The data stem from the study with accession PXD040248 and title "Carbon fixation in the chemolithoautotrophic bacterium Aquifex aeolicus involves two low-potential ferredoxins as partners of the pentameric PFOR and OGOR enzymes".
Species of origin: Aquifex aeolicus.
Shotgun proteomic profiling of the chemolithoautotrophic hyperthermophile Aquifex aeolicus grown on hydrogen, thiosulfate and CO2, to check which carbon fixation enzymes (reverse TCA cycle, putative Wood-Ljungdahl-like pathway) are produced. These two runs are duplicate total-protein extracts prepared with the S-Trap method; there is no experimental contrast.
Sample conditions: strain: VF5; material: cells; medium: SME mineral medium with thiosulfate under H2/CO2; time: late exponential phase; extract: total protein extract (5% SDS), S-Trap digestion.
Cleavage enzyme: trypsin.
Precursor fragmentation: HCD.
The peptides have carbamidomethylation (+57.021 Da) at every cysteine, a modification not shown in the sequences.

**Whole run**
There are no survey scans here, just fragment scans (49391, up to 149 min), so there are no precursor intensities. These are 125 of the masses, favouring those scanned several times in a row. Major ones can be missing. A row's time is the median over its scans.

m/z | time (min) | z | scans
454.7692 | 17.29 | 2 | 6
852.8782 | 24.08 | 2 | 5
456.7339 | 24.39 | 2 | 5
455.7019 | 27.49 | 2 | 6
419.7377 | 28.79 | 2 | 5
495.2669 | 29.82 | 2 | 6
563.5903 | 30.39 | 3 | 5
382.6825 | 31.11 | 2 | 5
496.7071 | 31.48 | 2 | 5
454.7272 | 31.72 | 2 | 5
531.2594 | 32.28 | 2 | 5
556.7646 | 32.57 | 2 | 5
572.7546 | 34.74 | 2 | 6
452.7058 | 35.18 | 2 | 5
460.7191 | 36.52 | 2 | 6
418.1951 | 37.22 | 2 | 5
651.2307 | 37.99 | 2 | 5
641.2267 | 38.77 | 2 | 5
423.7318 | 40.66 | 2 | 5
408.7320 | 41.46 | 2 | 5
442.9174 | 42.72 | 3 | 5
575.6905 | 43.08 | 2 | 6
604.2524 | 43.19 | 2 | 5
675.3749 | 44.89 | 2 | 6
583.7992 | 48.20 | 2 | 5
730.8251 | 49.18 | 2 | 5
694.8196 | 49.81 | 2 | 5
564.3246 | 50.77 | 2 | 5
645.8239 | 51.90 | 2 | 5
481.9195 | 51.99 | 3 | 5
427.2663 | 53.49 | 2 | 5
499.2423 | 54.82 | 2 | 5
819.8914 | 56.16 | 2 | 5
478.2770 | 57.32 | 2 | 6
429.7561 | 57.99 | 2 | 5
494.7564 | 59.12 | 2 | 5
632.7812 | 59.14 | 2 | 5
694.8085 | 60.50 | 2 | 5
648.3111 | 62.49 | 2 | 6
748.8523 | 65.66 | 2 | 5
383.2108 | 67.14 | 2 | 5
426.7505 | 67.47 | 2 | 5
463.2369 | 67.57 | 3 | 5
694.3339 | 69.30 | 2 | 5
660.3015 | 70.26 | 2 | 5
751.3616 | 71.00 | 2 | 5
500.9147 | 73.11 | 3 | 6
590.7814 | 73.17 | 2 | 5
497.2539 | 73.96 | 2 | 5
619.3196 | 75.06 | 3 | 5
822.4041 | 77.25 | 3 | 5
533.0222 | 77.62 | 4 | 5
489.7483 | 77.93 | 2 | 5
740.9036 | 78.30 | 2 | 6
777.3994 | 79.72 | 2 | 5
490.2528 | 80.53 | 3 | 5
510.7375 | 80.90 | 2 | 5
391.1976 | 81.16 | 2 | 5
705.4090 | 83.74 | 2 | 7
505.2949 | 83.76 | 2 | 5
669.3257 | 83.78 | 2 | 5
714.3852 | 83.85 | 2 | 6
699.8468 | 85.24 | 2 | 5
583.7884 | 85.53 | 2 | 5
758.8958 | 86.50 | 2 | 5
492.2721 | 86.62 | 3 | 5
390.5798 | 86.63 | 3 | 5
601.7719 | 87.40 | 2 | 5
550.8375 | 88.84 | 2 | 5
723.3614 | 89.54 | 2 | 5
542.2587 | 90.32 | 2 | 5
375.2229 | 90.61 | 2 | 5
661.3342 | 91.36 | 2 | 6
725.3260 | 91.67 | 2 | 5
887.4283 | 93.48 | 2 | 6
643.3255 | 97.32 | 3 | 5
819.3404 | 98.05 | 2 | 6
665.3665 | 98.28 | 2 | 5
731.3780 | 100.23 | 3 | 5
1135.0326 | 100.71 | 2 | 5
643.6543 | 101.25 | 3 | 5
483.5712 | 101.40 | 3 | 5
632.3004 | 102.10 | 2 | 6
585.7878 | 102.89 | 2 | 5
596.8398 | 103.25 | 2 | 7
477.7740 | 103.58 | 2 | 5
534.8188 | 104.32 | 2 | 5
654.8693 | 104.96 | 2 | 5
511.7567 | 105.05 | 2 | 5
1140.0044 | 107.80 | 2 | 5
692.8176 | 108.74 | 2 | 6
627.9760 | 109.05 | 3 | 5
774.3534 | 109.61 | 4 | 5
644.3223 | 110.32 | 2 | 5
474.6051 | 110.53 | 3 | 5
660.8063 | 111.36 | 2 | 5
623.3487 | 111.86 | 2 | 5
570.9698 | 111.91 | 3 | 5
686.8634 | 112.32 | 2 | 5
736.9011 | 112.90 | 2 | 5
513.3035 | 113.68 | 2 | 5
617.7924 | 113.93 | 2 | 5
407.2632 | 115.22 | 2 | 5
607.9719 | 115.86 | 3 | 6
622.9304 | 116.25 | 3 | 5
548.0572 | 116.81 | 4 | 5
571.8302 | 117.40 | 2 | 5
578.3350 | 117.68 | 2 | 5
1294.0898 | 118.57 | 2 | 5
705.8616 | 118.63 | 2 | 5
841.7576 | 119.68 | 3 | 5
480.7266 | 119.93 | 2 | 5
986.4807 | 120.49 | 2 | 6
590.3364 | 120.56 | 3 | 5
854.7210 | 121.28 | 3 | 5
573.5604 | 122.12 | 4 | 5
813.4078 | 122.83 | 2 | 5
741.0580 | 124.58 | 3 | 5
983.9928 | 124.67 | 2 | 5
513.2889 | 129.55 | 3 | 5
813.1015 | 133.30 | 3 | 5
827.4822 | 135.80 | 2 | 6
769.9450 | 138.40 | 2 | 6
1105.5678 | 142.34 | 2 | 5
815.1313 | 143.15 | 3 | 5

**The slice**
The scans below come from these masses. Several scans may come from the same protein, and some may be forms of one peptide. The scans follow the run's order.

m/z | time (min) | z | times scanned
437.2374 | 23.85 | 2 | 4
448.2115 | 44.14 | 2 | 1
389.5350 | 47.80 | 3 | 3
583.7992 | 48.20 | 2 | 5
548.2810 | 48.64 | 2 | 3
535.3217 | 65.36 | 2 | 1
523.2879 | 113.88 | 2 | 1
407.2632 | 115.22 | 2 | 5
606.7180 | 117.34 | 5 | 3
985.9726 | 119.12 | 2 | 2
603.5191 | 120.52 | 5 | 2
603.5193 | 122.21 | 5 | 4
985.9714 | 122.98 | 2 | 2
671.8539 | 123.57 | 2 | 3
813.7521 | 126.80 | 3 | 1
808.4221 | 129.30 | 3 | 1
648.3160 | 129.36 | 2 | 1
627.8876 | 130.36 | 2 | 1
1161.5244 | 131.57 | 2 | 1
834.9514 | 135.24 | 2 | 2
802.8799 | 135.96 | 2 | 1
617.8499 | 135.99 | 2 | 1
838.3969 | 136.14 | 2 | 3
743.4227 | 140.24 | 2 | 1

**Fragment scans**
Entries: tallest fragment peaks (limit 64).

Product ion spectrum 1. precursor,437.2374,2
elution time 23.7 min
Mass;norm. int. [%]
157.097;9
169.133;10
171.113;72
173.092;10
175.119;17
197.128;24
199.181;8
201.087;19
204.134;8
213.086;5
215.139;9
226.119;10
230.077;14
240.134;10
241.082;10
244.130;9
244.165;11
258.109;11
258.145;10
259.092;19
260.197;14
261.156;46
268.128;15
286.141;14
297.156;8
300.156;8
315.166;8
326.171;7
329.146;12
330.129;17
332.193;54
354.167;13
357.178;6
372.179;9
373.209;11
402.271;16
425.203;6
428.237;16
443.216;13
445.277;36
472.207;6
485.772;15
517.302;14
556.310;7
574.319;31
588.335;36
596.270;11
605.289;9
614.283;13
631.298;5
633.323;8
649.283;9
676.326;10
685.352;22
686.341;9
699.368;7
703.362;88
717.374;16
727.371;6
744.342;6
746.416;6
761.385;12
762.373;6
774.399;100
What it could be:
1) DAIEQGIK (45%)
From: Protein translocase subunit SecD (secD, O67102), if the peptide is right
Ion assignments:
y4+	445.28
y5+	574.32
p-H2O++	428.24
y2+	260.20
b6+	614.28
b6-H2O+	596.27
b3+	300.16
y5-H2O+	556.31

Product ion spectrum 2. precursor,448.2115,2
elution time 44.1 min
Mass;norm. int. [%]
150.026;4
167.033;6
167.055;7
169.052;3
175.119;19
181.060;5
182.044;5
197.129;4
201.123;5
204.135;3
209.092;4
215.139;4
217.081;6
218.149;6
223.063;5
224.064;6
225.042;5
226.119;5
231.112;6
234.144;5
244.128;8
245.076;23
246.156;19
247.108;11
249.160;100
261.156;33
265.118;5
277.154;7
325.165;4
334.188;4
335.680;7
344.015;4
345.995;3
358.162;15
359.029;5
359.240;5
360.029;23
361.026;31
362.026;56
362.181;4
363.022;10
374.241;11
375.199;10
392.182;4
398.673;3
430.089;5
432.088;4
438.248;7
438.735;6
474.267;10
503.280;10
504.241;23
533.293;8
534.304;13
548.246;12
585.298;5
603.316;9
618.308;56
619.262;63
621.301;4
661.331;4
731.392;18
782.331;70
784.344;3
What it could be:
1) EYEDLAR (80%)
From: Protein translocase subunit SecD (secD, O67102), if the peptide is right
Ion assignments:
y2+	246.16
y1+	175.12
y4+	474.27
a2+	265.12
y3+	359.24
y5-H2O+	585.30
Probable co-eluting peptide: YIDEINK (2+, m/z 447.73): y2+ 261.16, b2+ 277.15, y3+ 374.24, b3+ 392.18, y4+ 503.28, y5+ 618.31, y6+ 731.39

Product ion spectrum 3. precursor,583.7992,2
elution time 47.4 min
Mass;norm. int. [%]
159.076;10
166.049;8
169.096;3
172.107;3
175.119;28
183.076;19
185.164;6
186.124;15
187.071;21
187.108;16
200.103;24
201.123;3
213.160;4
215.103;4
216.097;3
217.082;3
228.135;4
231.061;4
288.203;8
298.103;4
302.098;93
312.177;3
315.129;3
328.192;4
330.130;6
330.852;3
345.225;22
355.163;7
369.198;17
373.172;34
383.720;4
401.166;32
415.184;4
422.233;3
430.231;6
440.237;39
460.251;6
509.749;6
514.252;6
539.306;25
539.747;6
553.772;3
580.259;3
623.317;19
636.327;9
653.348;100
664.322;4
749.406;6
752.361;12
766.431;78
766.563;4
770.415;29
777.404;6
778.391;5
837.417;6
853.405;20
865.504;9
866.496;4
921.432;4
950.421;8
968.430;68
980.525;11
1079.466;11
What it could be:
1) ADDVINVAGHR (99%)
From: Acetyl-coenzyme A synthetase c-terminal (acs', O67871)
Ion assignments:
y6+	653.35
b3+	302.10
y7+	766.43
y4+	440.24
a4+	373.17
b4+	401.17
y1+	175.12
y5+	539.31
b2+	187.07
y3+	369.20
int(DV-CO)	187.11
y9+	980.53
a2+	159.08
y6-NH3+	636.33
y8+	865.50
int(DDV)	330.13
y7-NH3+	749.41
b5+	514.25
int(VI-CO)	185.16
b9-H2O+	837.42
int(DD)	231.06
y7++	383.72
int(VI)	213.16
int(DV)	215.10
int(IN)	228.14
y2+	312.18

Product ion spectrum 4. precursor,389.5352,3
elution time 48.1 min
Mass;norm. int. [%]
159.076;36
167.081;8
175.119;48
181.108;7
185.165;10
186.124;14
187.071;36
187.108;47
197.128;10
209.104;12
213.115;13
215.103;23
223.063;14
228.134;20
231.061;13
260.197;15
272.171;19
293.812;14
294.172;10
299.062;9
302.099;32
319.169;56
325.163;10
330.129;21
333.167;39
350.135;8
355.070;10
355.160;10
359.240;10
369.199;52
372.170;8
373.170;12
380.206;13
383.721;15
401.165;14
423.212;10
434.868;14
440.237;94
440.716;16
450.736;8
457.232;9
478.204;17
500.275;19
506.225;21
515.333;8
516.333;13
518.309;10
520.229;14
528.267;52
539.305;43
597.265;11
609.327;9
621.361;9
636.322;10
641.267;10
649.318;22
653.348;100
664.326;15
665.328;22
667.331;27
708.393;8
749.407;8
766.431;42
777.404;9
The same neutral mass as scan 3, at another charge. Recurring here: scan 3's b4+, y1+, y3+, y4+, y5+, y6+, y7+ and y7++.
What it could be:
1) ADDVINVAGHR (99%)
From: Acetyl-coenzyme A synthetase c-terminal (acs', O67871)
Ion assignments:
y6+	653.35
y4+	440.24
y3+	369.20
y1+	175.12
int(DV-CO)	187.11
y5+	539.31
y7+	766.43
b2+	187.07
a2+	159.08
b3+	302.10
int(DV)	215.10
int(DDV)	330.13
int(IN)	228.13
y7++	383.72
b4+	401.17
int(DD)	231.06
a4+	373.17
y6-NH3+	636.32
y4-NH3+	423.21
y7-NH3+	749.41

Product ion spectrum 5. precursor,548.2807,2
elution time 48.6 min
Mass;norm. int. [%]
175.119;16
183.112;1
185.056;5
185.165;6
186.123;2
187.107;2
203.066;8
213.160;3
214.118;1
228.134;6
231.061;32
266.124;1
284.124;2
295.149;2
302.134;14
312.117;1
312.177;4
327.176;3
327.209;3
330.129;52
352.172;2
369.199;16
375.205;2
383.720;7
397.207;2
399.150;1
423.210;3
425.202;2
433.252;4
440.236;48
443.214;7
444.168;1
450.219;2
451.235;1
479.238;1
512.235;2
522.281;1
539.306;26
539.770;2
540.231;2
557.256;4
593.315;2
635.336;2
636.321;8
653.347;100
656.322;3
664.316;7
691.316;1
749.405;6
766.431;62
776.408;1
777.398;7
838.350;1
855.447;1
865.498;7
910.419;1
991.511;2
Against scan 4, the neutral mass is about 71.04 Da lighter. The peaks in common include that scan's y1+, y3+, y4+, y5+, y6+, y7+ and y7++. Moved by the same mass: that scan's b3+ to 231.06 (b2+ here), b4+ to 330.13 (b3+ here).
What it could be:
1) DDVINVAGHR (99%)
From: Acetyl-coenzyme A synthetase c-terminal (acs', O67871)
Ion assignments:
y6+	653.35
y7+	766.43
b3+	330.13
y4+	440.24
b2+	231.06
y5+	539.31
y3+	369.20
y1+	175.12
a3+	302.13
y6-NH3+	636.32
a2+	203.07
b4+	443.21
y8+	865.50
y7++	383.72
int(IN)	228.13
int(VI-CO)	185.17
y7-NH3+	749.41
y8++	433.25
b5+	557.26
y2+	312.18
y4-NH3+	423.21
b6+	656.32
int(VI)	213.16
y6++	327.18
p-NH3++	539.77
int(NV-CO)	186.12
y3-NH3+	352.17
b5-NH3+	540.23
y7-NH3++	375.21
y2-NH3+	295.15
b4-H2O+	425.20
int(NV)	214.12
b3-H2O+	312.12
y5-NH3+	522.28
int(AGH)	266.12

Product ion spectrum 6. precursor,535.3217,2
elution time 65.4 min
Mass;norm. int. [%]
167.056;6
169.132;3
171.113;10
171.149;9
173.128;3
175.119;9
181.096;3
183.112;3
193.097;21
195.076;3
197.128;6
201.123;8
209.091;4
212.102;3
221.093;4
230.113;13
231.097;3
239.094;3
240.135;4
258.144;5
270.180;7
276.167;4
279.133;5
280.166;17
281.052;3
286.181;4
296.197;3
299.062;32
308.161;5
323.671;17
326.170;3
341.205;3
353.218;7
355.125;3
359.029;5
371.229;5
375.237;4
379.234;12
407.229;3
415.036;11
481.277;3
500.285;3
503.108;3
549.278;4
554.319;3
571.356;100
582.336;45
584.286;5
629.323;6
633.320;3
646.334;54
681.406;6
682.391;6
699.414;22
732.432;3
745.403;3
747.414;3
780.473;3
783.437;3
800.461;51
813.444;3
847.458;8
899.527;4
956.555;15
What it could be:
1) LGVTQPVVTR (99%)
From: Protein translocase subunit SecD (secD, O67102)
Ion assignments:
y5+	571.36
y7+	800.46
y6+	699.41
y9+	956.56
int(TQ)	230.11
b2+	171.11
y1+	175.12
int(VT)	201.12
b3+	270.18
b4-H2O+	353.22
y6-NH3+	682.39
int(PV)	197.13
y6-H2O+	681.41
b4+	371.23
int(GVT)	258.14
y2+	276.17
y8+	899.53
y3+	375.24
int(GVT-H2O)	240.14
y5++	286.18
int(TQ-H2O)	212.10
y7-NH3+	783.44
int(VT-CO)	173.13
y6-H2O++	341.21
b5-H2O+	481.28
int(PVV)	296.20
int(PV-CO)	169.13
int(VT-H2O)	183.11
Probable co-eluting peptide: EPVVPGAVM[+15.9949]R (2+, m/z 535.79): b3+ 326.17, y5+ 549.28, y6+ 646.33, y7+ 745.40

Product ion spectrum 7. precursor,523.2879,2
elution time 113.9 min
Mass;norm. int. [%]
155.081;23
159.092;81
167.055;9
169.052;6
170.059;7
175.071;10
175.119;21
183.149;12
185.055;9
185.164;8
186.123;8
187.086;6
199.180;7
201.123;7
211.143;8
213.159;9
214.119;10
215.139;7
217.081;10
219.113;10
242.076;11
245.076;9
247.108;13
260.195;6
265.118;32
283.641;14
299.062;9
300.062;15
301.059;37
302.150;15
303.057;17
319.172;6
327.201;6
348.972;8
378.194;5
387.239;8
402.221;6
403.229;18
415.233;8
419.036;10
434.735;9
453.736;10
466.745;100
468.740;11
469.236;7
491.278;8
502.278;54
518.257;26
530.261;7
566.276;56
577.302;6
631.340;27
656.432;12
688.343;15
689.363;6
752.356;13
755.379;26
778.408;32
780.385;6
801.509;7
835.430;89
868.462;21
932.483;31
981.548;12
What it could be:
1) LPGFLDVER (99%)
From: Protein translocase subunit SecD (secD, O67102)
Ion assignments:
y8++	466.75
y7+	835.43
y6+	778.41
y8+	932.48
y5+	631.34
y4+	518.26
y1+	175.12
y3+	403.23
int(PGF)	302.15
a2+	183.15
b4+	415.23
b2+	211.14
a4+	387.24
int(PGFLD)	530.26

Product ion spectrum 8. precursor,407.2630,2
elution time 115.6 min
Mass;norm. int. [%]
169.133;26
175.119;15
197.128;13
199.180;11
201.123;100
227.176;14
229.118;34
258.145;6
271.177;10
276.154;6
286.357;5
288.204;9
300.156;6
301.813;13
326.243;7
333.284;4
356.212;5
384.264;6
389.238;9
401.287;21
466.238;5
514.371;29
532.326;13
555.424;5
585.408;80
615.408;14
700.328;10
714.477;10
What it could be:
1) DLALILR (99%)
From: Protein translocase subunit SecD (secD, O67102)
Ion assignments:
a2+	201.12
y5+	585.41
b2+	229.12
y4+	514.37
y3+	401.29
y1+	175.12
int(LI)	227.18
int(LI-CO)	199.18
y2-NH3+	271.18
y2+	288.20
b3+	300.16
y3-NH3+	384.26

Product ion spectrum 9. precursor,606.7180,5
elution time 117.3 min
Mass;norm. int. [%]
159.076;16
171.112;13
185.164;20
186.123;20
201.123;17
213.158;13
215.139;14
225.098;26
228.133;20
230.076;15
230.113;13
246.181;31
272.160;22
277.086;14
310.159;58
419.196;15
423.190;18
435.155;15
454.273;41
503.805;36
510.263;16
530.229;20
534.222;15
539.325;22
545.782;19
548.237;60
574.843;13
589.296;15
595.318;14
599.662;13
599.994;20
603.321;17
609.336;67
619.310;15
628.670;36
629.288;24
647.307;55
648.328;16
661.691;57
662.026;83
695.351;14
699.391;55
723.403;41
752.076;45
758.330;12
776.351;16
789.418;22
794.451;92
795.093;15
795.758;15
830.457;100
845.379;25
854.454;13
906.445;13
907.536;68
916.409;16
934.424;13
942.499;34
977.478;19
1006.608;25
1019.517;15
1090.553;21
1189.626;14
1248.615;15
What it could be:
1) IGTM[+15.9949]EVESALVSHPDVAEAAVIGKPHEVK (99%)
From: Acetyl-coenzyme A synthetase c-terminal (acs', O67871)
Ion assignments:
y16++	830.46
y7+	794.45
y19+++ M+1	662.03
y8+	907.54
y5+	609.34
b5+	548.24
y19+++	661.69
y20+++	699.39
b6+	647.31
y22+++	752.08
y8++	454.27
y9++	503.81
y18+++	628.67
y18++	942.50
y2+	246.18
int(SH)	225.10
y9+	1006.61
b8-H2O+	845.38
b6-H2O+	629.29
y10++	539.33
b3+	272.16
int(GK)	186.12
int(LV-CO)	185.16
y17+++ M+1	599.99
b5-H2O+	530.23
b7+	776.35
int(GT)	159.08
b9-H2O+	916.41
b4+	419.20
int(GTM[+15.9949]E)	435.16
y23+++	795.09
a6+	619.31
int(M[+15.9949]E)	277.09
int(LV)	213.16
y11++	574.84
b9+	934.42
b2+	171.11
y17+++	599.66
b7-H2O+	758.33

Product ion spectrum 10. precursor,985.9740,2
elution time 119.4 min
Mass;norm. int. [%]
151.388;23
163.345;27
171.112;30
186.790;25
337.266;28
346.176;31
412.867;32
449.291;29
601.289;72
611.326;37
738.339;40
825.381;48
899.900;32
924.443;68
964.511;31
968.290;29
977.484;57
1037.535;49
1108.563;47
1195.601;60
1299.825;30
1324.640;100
What it could be:
1) IGTM[+15.9949]EVESALVSHPDVAEA (99%)
From: Acetyl-coenzyme A synthetase c-terminal (acs', O67871)
Ion assignments:
y13+	1324.64
y6+	601.29
y9+	924.44
y12+	1195.60
y10+	1037.54
y8+	825.38
y11+	1108.56
y7+	738.34
b2+	171.11

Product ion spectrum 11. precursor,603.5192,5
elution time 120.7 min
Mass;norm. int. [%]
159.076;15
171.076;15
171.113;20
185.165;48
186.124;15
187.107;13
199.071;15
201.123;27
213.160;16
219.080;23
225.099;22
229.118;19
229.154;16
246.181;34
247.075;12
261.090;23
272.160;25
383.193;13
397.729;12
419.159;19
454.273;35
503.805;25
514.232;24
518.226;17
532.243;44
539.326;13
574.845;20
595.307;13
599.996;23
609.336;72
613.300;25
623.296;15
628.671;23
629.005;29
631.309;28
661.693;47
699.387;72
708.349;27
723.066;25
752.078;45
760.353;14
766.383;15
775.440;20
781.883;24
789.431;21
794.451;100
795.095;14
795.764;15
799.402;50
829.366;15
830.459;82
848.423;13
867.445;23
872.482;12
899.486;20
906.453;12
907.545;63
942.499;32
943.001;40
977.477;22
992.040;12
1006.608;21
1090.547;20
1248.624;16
Compared with scan 9, the neutral mass is about 15.99 Da lighter. Shared peaks include that scan's y11++, y16++, y18++, y18+++, y19+++, y20+++, y22+++ and y23+++. Moved by the same mass: scan 9's b5+ to 532.24, b6+ to 631.31, b7+ to 760.35.
What it could be:
1) IGTMEVESALVSHPDVAEAAVIGKPHEVK (99%)
From: Acetyl-coenzyme A synthetase c-terminal (acs', O67871)
Ion assignments:
y7+	794.45
y16++	830.46
y5+	609.34
y20+++	699.39
y8+	907.55
int(LV-CO)	185.17
y19+++	661.69
y22+++	752.08
b5+	532.24
y18++ M+1	943.00
y8++	454.27
y2+	246.18
y18++	942.50
y18+++ M+1	629.01
b6+	631.31
int(EV-CO)	201.12
b3+	272.16
b6-H2O+	613.30
y21+++	723.07
y9++	503.81
b5-H2O+	514.23
int(ME)	261.09
y18+++	628.67
int(SH)	225.10
y9+	1006.61
b2+	171.11
y11++	574.85
int(EV)	229.12
int(GTME)	419.16
int(LV)	213.16
y2-NH3+	229.15
int(GK)	186.12
b8-H2O+	829.37
int(GT)	159.08
y23+++	795.10
b7+	760.35
y10++	539.33
int(PDVA)	383.19
int(VS)	187.11
y7++	397.73
y19++	992.04

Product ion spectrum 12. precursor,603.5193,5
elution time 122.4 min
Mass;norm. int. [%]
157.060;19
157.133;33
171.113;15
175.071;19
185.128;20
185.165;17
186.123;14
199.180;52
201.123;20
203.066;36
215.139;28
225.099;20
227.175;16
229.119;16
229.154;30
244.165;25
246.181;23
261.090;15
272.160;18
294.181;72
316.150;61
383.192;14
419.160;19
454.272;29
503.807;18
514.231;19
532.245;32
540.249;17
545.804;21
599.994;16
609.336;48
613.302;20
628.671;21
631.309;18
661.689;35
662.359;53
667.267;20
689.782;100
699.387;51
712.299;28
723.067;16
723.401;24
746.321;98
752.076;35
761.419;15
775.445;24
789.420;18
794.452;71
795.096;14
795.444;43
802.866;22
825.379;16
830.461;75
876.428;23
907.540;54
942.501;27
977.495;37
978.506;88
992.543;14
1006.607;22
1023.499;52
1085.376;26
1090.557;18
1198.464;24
Same precursor as scan 11, but 2 min later. Shared peaks include scan 11's y16++, y18++, y18+++, y19+++, y20+++, y21+++, y22+++ and y23+++.
What it could be:
1) IGTMEVESALVSHPDVAEAAVIGKPHEVK (99%)
From: Acetyl-coenzyme A synthetase c-terminal (acs', O67871)
Ion assignments:
y16++	830.46
y7+	794.45
int(VES)	316.15
y8+	907.54
y20+++	699.39
y5+	609.34
y19+++	661.69
y22+++	752.08
b5+	532.25
y2-NH3+	229.15
y8++	454.27
y18++	942.50
a3+	244.17
y21+++ M+1	723.40
y2+	246.18
y9+	1006.61
y18+++	628.67
b6-H2O+	613.30
int(GTME)	419.16
b5-H2O+	514.23
b3+	272.16
b6+	631.31
y9++	503.81
y21+++	723.07
b2+	171.11
int(PDVA)	383.19
y23+++	795.10

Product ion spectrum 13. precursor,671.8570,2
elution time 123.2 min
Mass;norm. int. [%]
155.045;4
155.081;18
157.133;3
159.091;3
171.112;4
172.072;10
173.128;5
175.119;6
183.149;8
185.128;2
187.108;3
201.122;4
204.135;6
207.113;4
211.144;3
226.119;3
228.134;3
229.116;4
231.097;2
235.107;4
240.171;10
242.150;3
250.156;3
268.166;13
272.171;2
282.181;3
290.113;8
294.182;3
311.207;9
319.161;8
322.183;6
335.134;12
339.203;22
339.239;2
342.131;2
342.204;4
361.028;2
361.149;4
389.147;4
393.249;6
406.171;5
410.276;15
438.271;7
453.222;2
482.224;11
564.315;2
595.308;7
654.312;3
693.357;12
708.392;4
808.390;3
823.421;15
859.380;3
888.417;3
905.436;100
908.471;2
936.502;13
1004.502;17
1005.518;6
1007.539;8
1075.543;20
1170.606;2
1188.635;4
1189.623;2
What it could be:
1) GPIAVPDEIEFR (99%)
From: Acetyl-coenzyme A synthetase c-terminal (acs', O67871)
Ion assignments:
y7+	905.44
b4+	339.20
y9+	1075.54
b2+	155.08
y8+	1004.50
a5+	410.28
b3+	268.17
y5+	693.36
a3+	240.17
a4+	311.21
int(PI-CO)	183.15
b5+	438.27
y1+	175.12
y10+	1188.64
int(AV)	171.11
y7-NH3+	888.42
int(PIA)	282.18
b3-H2O+	250.16
int(PI)	211.14
y6+	808.39
int(IA-CO)	157.13
y7++	453.22
int(PDE)	342.13
int(IA)	185.13
y4+	564.32
y10-H2O+	1170.61

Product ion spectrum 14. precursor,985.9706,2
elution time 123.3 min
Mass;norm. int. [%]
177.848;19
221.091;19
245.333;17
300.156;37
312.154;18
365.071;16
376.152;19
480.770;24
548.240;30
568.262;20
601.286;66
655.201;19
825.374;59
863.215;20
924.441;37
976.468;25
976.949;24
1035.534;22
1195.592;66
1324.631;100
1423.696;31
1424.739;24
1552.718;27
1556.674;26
The same precursor as scan 10, but 4 min later. Recurring here: scan 10's y6+, y8+, y9+, y12+ and y13+.
What it could be:
1) IGTM[+15.9949]EVESALVSHPDVAEA (90%)
From: Acetyl-coenzyme A synthetase c-terminal (acs', O67871)
Ion assignments:
y13+	1324.63
y6+	601.29
y12+	1195.59
y8+	825.37
int(VAE)	300.16
y9+	924.44
y14+	1423.70
b5+	548.24
y15+	1552.72
p-H2O++	976.95
int(M[+15.9949]EV)	376.15
int(PDV)	312.15

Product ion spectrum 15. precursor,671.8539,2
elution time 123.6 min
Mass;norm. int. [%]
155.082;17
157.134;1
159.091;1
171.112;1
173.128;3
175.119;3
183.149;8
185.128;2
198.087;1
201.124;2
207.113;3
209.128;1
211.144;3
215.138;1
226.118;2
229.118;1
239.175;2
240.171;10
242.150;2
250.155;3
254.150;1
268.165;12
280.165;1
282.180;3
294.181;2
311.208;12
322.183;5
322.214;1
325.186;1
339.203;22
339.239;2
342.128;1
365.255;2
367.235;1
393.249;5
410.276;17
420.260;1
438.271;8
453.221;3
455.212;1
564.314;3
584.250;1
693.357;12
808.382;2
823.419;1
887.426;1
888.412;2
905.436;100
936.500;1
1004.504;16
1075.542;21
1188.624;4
The same precursor as scan 13 and at about the same time. Shared peaks include that scan's y4+, y5+, y6+, y7+, y7++, y8+, y9+ and y10+.
What it could be:
1) GPIAVPDEIEFR (99%)
From: Acetyl-coenzyme A synthetase c-terminal (acs', O67871)
Ion assignments:
y7+	905.44
b4+	339.20
y9+	1075.54
a5+	410.28
b2+	155.08
y8+	1004.50
b3+	268.17
y5+	693.36
a4+	311.21
a3+	240.17
int(PI-CO)	183.15
b5+	438.27
y10+	1188.62
y1+	175.12
y4+	564.31
int(PI)	211.14
int(PIA)	282.18
b3-H2O+	250.16
y7++	453.22
y7-NH3+	888.41
y6+	808.38
int(IA)	185.13
int(IA-CO)	157.13
int(PDE)	342.13
int(PDEI)	455.21
b5-H2O+	420.26
y7-H2O+	887.43
int(AV)	171.11

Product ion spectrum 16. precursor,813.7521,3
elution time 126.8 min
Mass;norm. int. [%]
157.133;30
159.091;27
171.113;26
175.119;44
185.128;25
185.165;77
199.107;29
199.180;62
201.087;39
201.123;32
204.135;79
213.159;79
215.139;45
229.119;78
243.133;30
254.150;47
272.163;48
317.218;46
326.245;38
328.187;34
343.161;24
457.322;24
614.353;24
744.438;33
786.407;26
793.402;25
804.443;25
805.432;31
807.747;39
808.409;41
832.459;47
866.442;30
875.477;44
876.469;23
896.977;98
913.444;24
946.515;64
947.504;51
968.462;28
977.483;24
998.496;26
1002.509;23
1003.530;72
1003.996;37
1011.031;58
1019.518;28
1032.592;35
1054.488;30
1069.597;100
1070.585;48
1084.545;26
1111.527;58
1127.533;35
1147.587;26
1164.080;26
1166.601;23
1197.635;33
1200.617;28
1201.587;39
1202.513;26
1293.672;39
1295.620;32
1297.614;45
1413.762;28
Compared with scan 10, this peptide measures about 468.30 Da heavier. Shared peaks include that scan's b2+. Moved by the same mass: scan 10's y6+ to 1069.60 (y11+ here), y8+ to 1293.67 (y13+ here).
What it could be:
1) IGTM[+15.9949]EVESALVSHPDVAEAAVIGK (90%)
From: Acetyl-coenzyme A synthetase c-terminal (acs', O67871)
Ion assignments:
y11+	1069.60
y18++	896.98
y2+	204.14
y19++	946.52
y20++	1011.03
b3+	272.16
y17++	832.46
b3-H2O+	254.15
y3+	317.22
p-H2O+++	807.75
y13+	1293.67
b2+	171.11
y21++	1084.55
int(AEAA)	343.16
y20-NH3++	1002.51

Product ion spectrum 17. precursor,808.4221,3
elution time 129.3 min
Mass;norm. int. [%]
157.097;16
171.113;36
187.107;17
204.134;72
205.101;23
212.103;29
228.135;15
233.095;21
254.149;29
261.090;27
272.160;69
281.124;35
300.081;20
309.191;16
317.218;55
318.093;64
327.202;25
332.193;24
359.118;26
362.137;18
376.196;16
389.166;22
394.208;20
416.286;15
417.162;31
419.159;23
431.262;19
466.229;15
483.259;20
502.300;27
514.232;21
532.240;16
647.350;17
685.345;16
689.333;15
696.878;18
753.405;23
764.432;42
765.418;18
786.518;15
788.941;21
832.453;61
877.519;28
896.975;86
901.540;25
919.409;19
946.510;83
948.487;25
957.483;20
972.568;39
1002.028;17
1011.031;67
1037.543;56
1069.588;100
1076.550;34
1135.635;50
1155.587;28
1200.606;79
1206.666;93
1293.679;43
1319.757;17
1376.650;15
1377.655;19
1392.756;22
Compared with scan 16, the neutral mass is about 15.99 Da lighter. Recurring here: that scan's y2+, y3+, y11+, y13+, y17++, y18++, y19++ and y20++. Moved by the same mass, divided by the ion's charge: scan 16's y21++ to 1076.55.
What it could be:
1) IGTMEVESALVSHPDVAEAAVIGK (99%)
From: Acetyl-coenzyme A synthetase c-terminal (acs', O67871)
Ion assignments:
y11+	1069.59
y18++	896.98
y19++	946.51
y2+	204.13
b3+	272.16
y20++	1011.03
y17++	832.45
y3+	317.22
y13+	1293.68
b2+	171.11
y21++	1076.55
b3-H2O+	254.15
y23++	1155.59
int(ME)	261.09
int(TM-CO)	205.10
int(GTME)	419.16
y14+	1392.76
y16++	788.94
int(TM)	233.10
b5-H2O+	514.23
int(TME)	362.14
y14++	696.88
y20-H2O++	1002.03
y2-NH3+	187.11
b5+	532.24
y4+	416.29

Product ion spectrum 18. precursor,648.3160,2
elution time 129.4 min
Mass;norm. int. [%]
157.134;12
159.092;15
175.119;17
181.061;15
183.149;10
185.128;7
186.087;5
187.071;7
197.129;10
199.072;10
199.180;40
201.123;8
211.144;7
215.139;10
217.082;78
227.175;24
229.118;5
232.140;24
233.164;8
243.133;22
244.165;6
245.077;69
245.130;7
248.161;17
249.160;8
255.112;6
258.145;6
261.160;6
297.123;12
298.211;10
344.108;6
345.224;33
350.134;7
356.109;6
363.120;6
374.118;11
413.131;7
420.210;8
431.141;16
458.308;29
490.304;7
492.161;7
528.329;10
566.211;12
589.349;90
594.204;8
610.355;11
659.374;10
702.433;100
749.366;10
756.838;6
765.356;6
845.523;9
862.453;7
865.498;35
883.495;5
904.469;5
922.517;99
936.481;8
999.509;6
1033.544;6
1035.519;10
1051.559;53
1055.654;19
What it could be:
1) DEEGYIMILGR (99%)
From: Acetyl-coenzyme A synthetase c-terminal (acs', O67871)
Ion assignments:
y6+	702.43
y8+	922.52
y5+	589.35
a2+	217.08
b2+	245.08
y9+	1051.56
int(IL-CO)	199.18
y7+	865.50
y3+	345.22
y4+	458.31
int(IL)	227.18
y2+	232.14
y1+	175.12
b4+	431.14
a5+	566.21
b3+	374.12
b5+	594.20
b4-H2O+	413.13
int(IM)	245.13
int(EGY)	350.13
int(EG)	187.07
y9-H2O+	1033.54
b3-H2O+	356.11

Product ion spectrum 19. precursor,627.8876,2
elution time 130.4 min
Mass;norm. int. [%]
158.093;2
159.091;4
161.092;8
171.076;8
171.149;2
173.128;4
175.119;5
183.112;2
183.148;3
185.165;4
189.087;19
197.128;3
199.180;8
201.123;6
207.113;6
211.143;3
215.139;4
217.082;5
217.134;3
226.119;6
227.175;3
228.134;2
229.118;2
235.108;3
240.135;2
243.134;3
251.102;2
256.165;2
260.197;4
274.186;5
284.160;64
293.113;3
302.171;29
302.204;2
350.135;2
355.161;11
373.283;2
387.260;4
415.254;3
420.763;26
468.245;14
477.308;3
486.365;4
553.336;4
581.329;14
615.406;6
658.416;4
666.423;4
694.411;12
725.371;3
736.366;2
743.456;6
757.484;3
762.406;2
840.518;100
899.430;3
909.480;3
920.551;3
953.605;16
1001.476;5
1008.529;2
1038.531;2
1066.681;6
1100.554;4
What it could be:
1) TSLLPQELLLK (99%)
From: 2-amino-4-hydroxy-6-hydroxymethyldihydropteridine pyrophosphokinase (folK, O66550)
Ion assignments:
y7+	840.52
b3-H2O+	284.16
b3+	302.17
y7++	420.76
b2+	189.09
y8+	953.61
int(LPQE)	468.25
int(PQELL)	581.33
int(PQELLL)	694.41
int(PQE)	355.16
b2-H2O+	171.08
a2+	161.09
int(LL-CO)	199.18
int(SL)	201.12
y9+	1066.68
int(PQ)	226.12
y5+	615.41
int(SL-CO)	173.13
a4+	387.26
y4+	486.37
y2+	260.20
int(EL-CO)	215.14
int(LL)	227.18
y8++	477.31
int(LP-CO)	183.15
int(EL)	243.13
int(LP)	211.14
b4+	415.25
y3+	373.28
int(SL-H2O)	183.11

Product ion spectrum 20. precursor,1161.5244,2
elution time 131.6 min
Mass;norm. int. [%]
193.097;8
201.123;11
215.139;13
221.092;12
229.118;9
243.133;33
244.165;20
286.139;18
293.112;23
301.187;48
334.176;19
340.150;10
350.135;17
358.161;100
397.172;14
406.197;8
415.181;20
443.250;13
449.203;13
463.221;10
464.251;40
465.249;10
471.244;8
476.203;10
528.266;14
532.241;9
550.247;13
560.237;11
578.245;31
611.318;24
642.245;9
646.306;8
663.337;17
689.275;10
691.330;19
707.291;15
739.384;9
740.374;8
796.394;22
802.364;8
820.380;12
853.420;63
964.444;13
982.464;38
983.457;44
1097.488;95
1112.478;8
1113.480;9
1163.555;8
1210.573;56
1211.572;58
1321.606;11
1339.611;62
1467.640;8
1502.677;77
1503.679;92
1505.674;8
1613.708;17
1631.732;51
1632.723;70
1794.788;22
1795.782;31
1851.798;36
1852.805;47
What it could be: none found

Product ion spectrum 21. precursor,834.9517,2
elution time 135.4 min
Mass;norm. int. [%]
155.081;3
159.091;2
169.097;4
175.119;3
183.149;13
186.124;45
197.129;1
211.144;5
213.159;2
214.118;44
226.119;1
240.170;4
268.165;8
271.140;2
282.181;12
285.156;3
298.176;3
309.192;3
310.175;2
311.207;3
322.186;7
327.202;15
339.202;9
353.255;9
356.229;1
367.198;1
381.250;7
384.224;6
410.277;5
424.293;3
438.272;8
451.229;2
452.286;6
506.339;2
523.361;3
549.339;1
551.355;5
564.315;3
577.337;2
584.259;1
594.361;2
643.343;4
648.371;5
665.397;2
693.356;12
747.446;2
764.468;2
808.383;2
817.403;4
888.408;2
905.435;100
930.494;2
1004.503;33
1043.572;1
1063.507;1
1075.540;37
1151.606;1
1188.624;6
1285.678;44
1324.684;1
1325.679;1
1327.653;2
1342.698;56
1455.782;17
Relative to scan 13, this peptide measures about 326.19 Da heavier. Shared peaks include that scan's y1+, y4+, y5+, y6+, y7+, y8+, y9+ and y10+. Moved by the same mass: that scan's b3+ to 594.36 (b6+ here), b4+ to 665.40 (b7+ here), b5+ to 764.47 (b8+ here).
What it could be:
1) NVLGPIAVPDEIEFR (99%)
From: Acetyl-coenzyme A synthetase c-terminal (acs', O67871)
Ion assignments:
y7+	905.44
y12+	1342.70
a2+	186.12
b2+	214.12
y11+	1285.68
y9+	1075.54
y8+	1004.50
y13+	1455.78
b3+	327.20
int(PI-CO)	183.15
y5+	693.36
int(PIA)	282.18
int(GPIA)	339.20
int(LGP)	268.17
int(LGPI)	381.25
y2+	322.19
y10+	1188.62
b4+	384.22
int(PI)	211.14
b7-NH3+	648.37
y11++	643.34
y4+	564.32
y1+	175.12
int(GP)	155.08
b3-H2O+	309.19
b7+	665.40
y3+	451.23
b3-NH3+	310.18
y6+	808.38
y7-NH3+	888.41
b8+	764.47
b6-NH3+	577.34
int(VL)	213.16
b6+	594.36
b8-NH3+	747.45
y12-NH3+	1325.68
b4-NH3+	367.20
int(VP)	197.13
a4+	356.23
int(PDEIE)	584.26
y12-H2O+	1324.68

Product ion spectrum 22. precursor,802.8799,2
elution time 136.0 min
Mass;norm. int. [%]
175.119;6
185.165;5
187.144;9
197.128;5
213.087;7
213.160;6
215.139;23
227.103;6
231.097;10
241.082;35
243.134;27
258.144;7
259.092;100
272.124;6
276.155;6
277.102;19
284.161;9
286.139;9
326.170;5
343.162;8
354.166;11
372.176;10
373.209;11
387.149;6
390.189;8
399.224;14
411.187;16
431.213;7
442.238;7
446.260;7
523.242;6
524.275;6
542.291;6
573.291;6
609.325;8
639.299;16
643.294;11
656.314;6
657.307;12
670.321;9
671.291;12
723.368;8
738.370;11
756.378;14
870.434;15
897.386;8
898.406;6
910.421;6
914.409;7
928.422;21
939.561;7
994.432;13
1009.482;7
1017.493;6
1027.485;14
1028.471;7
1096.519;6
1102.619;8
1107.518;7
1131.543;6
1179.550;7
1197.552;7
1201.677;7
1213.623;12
What it could be:
1) EELGLDVGDVSTLEE (99%)
From: Acetyl-coenzyme A synthetase c-terminal (acs', O67871)
Ion assignments:
b2+	259.09
b2-H2O+	241.08
int(EL)	243.13
int(TL)	215.14
b9+	928.42
y2+	277.10
b6-H2O+	639.30
b4-H2O+	411.19
int(LGLD)	399.22
b10+	1027.49
b7+	756.38
b6+	657.31
b3-H2O+	354.17
b7-H2O+	738.37
b3+	372.18
a2+	231.10
int(TL-CO)	187.14
int(GLD)	286.14
y3+	390.19
int(STLE)	431.21
b10-H2O+	1009.48
b12-H2O+	1197.55
int(DVG)	272.12
int(DVGD)	387.15
b5-H2O+	524.28
b11-H2O+	1096.52
b9-H2O+	910.42
int(TL-H2O)	197.13

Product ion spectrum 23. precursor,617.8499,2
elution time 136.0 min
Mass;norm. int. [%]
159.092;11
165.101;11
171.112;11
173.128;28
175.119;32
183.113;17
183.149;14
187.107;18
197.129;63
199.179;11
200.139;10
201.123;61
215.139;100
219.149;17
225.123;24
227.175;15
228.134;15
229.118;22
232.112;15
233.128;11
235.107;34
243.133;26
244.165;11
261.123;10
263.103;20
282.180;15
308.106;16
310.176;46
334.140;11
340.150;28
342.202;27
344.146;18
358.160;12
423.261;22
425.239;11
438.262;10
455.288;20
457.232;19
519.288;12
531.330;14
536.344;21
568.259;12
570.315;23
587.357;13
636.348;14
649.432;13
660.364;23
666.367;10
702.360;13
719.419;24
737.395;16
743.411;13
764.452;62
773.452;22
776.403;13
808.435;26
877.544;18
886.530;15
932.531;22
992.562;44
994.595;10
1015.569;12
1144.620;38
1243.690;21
What it could be:
1) EIDIDILLYK (99%)
From: 2-amino-4-hydroxy-6-hydroxymethyldihydropteridine pyrophosphokinase (folK, O66550)
Ion assignments:
a2+	215.14
y6+	764.45
y2+	310.18
y8+	992.56
b3-H2O+	340.15
int(IDI)	342.20
b2+	243.13
b2-H2O+	225.12
y3+	423.26
y4+	536.34
int(IDIL)	455.29
int(IDID)	457.23
y7+	877.54
int(DID)	344.15
y5+	649.43
b5-H2O+	568.26
b3+	358.16

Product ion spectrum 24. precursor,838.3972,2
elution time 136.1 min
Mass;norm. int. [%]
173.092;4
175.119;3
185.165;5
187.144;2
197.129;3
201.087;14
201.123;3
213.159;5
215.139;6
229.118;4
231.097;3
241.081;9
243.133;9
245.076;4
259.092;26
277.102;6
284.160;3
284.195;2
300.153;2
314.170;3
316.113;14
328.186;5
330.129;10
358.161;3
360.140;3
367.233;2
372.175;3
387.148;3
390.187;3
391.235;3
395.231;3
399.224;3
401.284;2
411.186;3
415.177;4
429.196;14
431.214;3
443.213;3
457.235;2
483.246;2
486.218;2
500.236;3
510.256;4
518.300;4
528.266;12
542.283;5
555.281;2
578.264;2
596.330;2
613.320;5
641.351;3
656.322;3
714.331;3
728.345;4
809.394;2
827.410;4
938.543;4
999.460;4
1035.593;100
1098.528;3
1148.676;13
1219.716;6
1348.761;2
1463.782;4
Against scan 22, this peptide measures about 71.03 Da heavier. Shared peaks include scan 22's y2+ and y3+. Moved by the same mass: scan 22's b2+ to 330.13 (b3+ here), b3+ to 443.21 (b4+ here), b6+ to 728.35 (b7+ here), b7+ to 827.41 (b8+ here), b9+ to 999.46 (b10+ here).
What it could be:
1) AEELGLDVGDVSTLEE (99%)
From: Acetyl-coenzyme A synthetase c-terminal (acs', O67871)
Ion assignments:
y2-H2O+	259.09
int(EELG)	429.20
b2+	201.09
b3+	330.13
y2+	277.10
int(LDV)	328.19
b6+	613.32
b10+	999.46
b7+	728.35
b8+	827.41
a2+	173.09
y3+	390.19
b11+	1098.53
int(STLE)	431.21
b4+	443.21
int(LGLD)	399.22
int(DVGD)	387.15
b5+	500.24
y3-H2O+	372.18
y5+	578.26
int(LGL)	284.20
b8-H2O+	809.39
int(ELG)	300.15

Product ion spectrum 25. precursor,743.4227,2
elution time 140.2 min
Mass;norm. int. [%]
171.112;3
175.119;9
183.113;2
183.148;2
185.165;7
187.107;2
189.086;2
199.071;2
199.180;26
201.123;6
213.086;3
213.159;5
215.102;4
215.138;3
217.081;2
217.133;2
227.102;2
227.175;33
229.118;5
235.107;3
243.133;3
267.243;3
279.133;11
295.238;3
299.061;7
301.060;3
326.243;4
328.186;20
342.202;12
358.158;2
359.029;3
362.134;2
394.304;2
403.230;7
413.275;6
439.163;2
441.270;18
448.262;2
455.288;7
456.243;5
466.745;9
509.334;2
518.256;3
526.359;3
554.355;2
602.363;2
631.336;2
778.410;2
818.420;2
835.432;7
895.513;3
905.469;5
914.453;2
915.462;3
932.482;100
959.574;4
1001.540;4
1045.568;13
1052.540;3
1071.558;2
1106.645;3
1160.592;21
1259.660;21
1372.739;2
Relative to scan 7, the neutral mass is about 440.27 Da heavier. The peaks in common include scan 7's y1+, y3+, y4+, y5+, y6+, y7+, y8+ and y8++.
What it could be:
1) ILVDLPGFLDVER (99%)
From: Protein translocase subunit SecD (secD, O67102)
Ion assignments:
y8+	932.48
b2+	227.18
a2+	199.18
y10+	1160.59
y11+	1259.66
int(LVD)	328.19
b4+	441.27
y9+	1045.57
y1+	175.12
y8++	466.75
y3+	403.23
int(LV-CO)	185.17
y7+	835.43
int(DL-CO)	201.12
a4+	413.28
int(LV)	213.16
int(DL)	229.12
b3+	326.24
int(VD)	215.10
a5+	526.36
y4+	518.26
y8-NH3+	915.46
b5+	554.36
y5+	631.34
int(VD-CO)	187.11
y6+	778.41
y12+	1372.74

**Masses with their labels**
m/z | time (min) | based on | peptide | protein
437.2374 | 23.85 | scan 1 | DAIEQGIK (only a guess) | secD, if the peptide is right
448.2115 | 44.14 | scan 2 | EYEDLAR (uncertain) | secD, if the peptide is right
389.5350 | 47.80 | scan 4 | ADDVINVAGHR | acs'
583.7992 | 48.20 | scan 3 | ADDVINVAGHR | acs'
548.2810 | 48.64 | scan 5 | DDVINVAGHR | acs'
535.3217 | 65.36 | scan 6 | LGVTQPVVTR | secD
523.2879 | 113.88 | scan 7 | LPGFLDVER | secD
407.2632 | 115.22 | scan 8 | DLALILR | secD
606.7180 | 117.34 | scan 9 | IGTM[+15.9949]EVESALVSHPDVAEAAVIGKPHEVK | acs'
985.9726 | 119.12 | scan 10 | IGTM[+15.9949]EVESALVSHPDVAEA | acs'
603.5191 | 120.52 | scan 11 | IGTMEVESALVSHPDVAEAAVIGKPHEVK | acs'
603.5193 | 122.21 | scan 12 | IGTMEVESALVSHPDVAEAAVIGKPHEVK | acs'
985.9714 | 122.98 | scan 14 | IGTM[+15.9949]EVESALVSHPDVAEA | acs'
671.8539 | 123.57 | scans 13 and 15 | GPIAVPDEIEFR | acs'
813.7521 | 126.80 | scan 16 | IGTM[+15.9949]EVESALVSHPDVAEAAVIGK | acs'
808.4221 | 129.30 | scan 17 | IGTMEVESALVSHPDVAEAAVIGK | acs'
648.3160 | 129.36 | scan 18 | DEEGYIMILGR | acs'
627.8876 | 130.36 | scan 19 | TSLLPQELLLK | folK
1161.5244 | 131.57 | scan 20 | unlabelled | -
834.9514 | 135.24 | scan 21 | NVLGPIAVPDEIEFR | acs'
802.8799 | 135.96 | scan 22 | EELGLDVGDVSTLEE | acs'
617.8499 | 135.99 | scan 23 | EIDIDILLYK | folK
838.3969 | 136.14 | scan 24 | AEELGLDVGDVSTLEE | acs'
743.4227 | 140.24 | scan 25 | ILVDLPGFLDVER | secD

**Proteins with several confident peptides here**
- Scans 3, 4, 5, 9, 10, 11, 12, 13, 14, 15, 16, 17, 18, 21, 22 and 24: 10 peptides of Acetyl-coenzyme A synthetase c-terminal (acs', O67871). These scans cover residues 9-59, 89-103 and 121-136 of its 136 residues.
- Scans 6, 7, 8 and 25: 4 peptides of Protein translocase subunit SecD (secD, O67102). These scans cover residues 149-158, 164-176 and 309-315 of its 501 residues. Scans 1 and 2 may belong here too.
- Scans 19 and 23: 2 peptides of 2-amino-4-hydroxy-6-hydroxymethyldihydropteridine pyrophosphokinase (folK, O66550). These scans cover residues 61-71 and 91-100 of its 160 residues.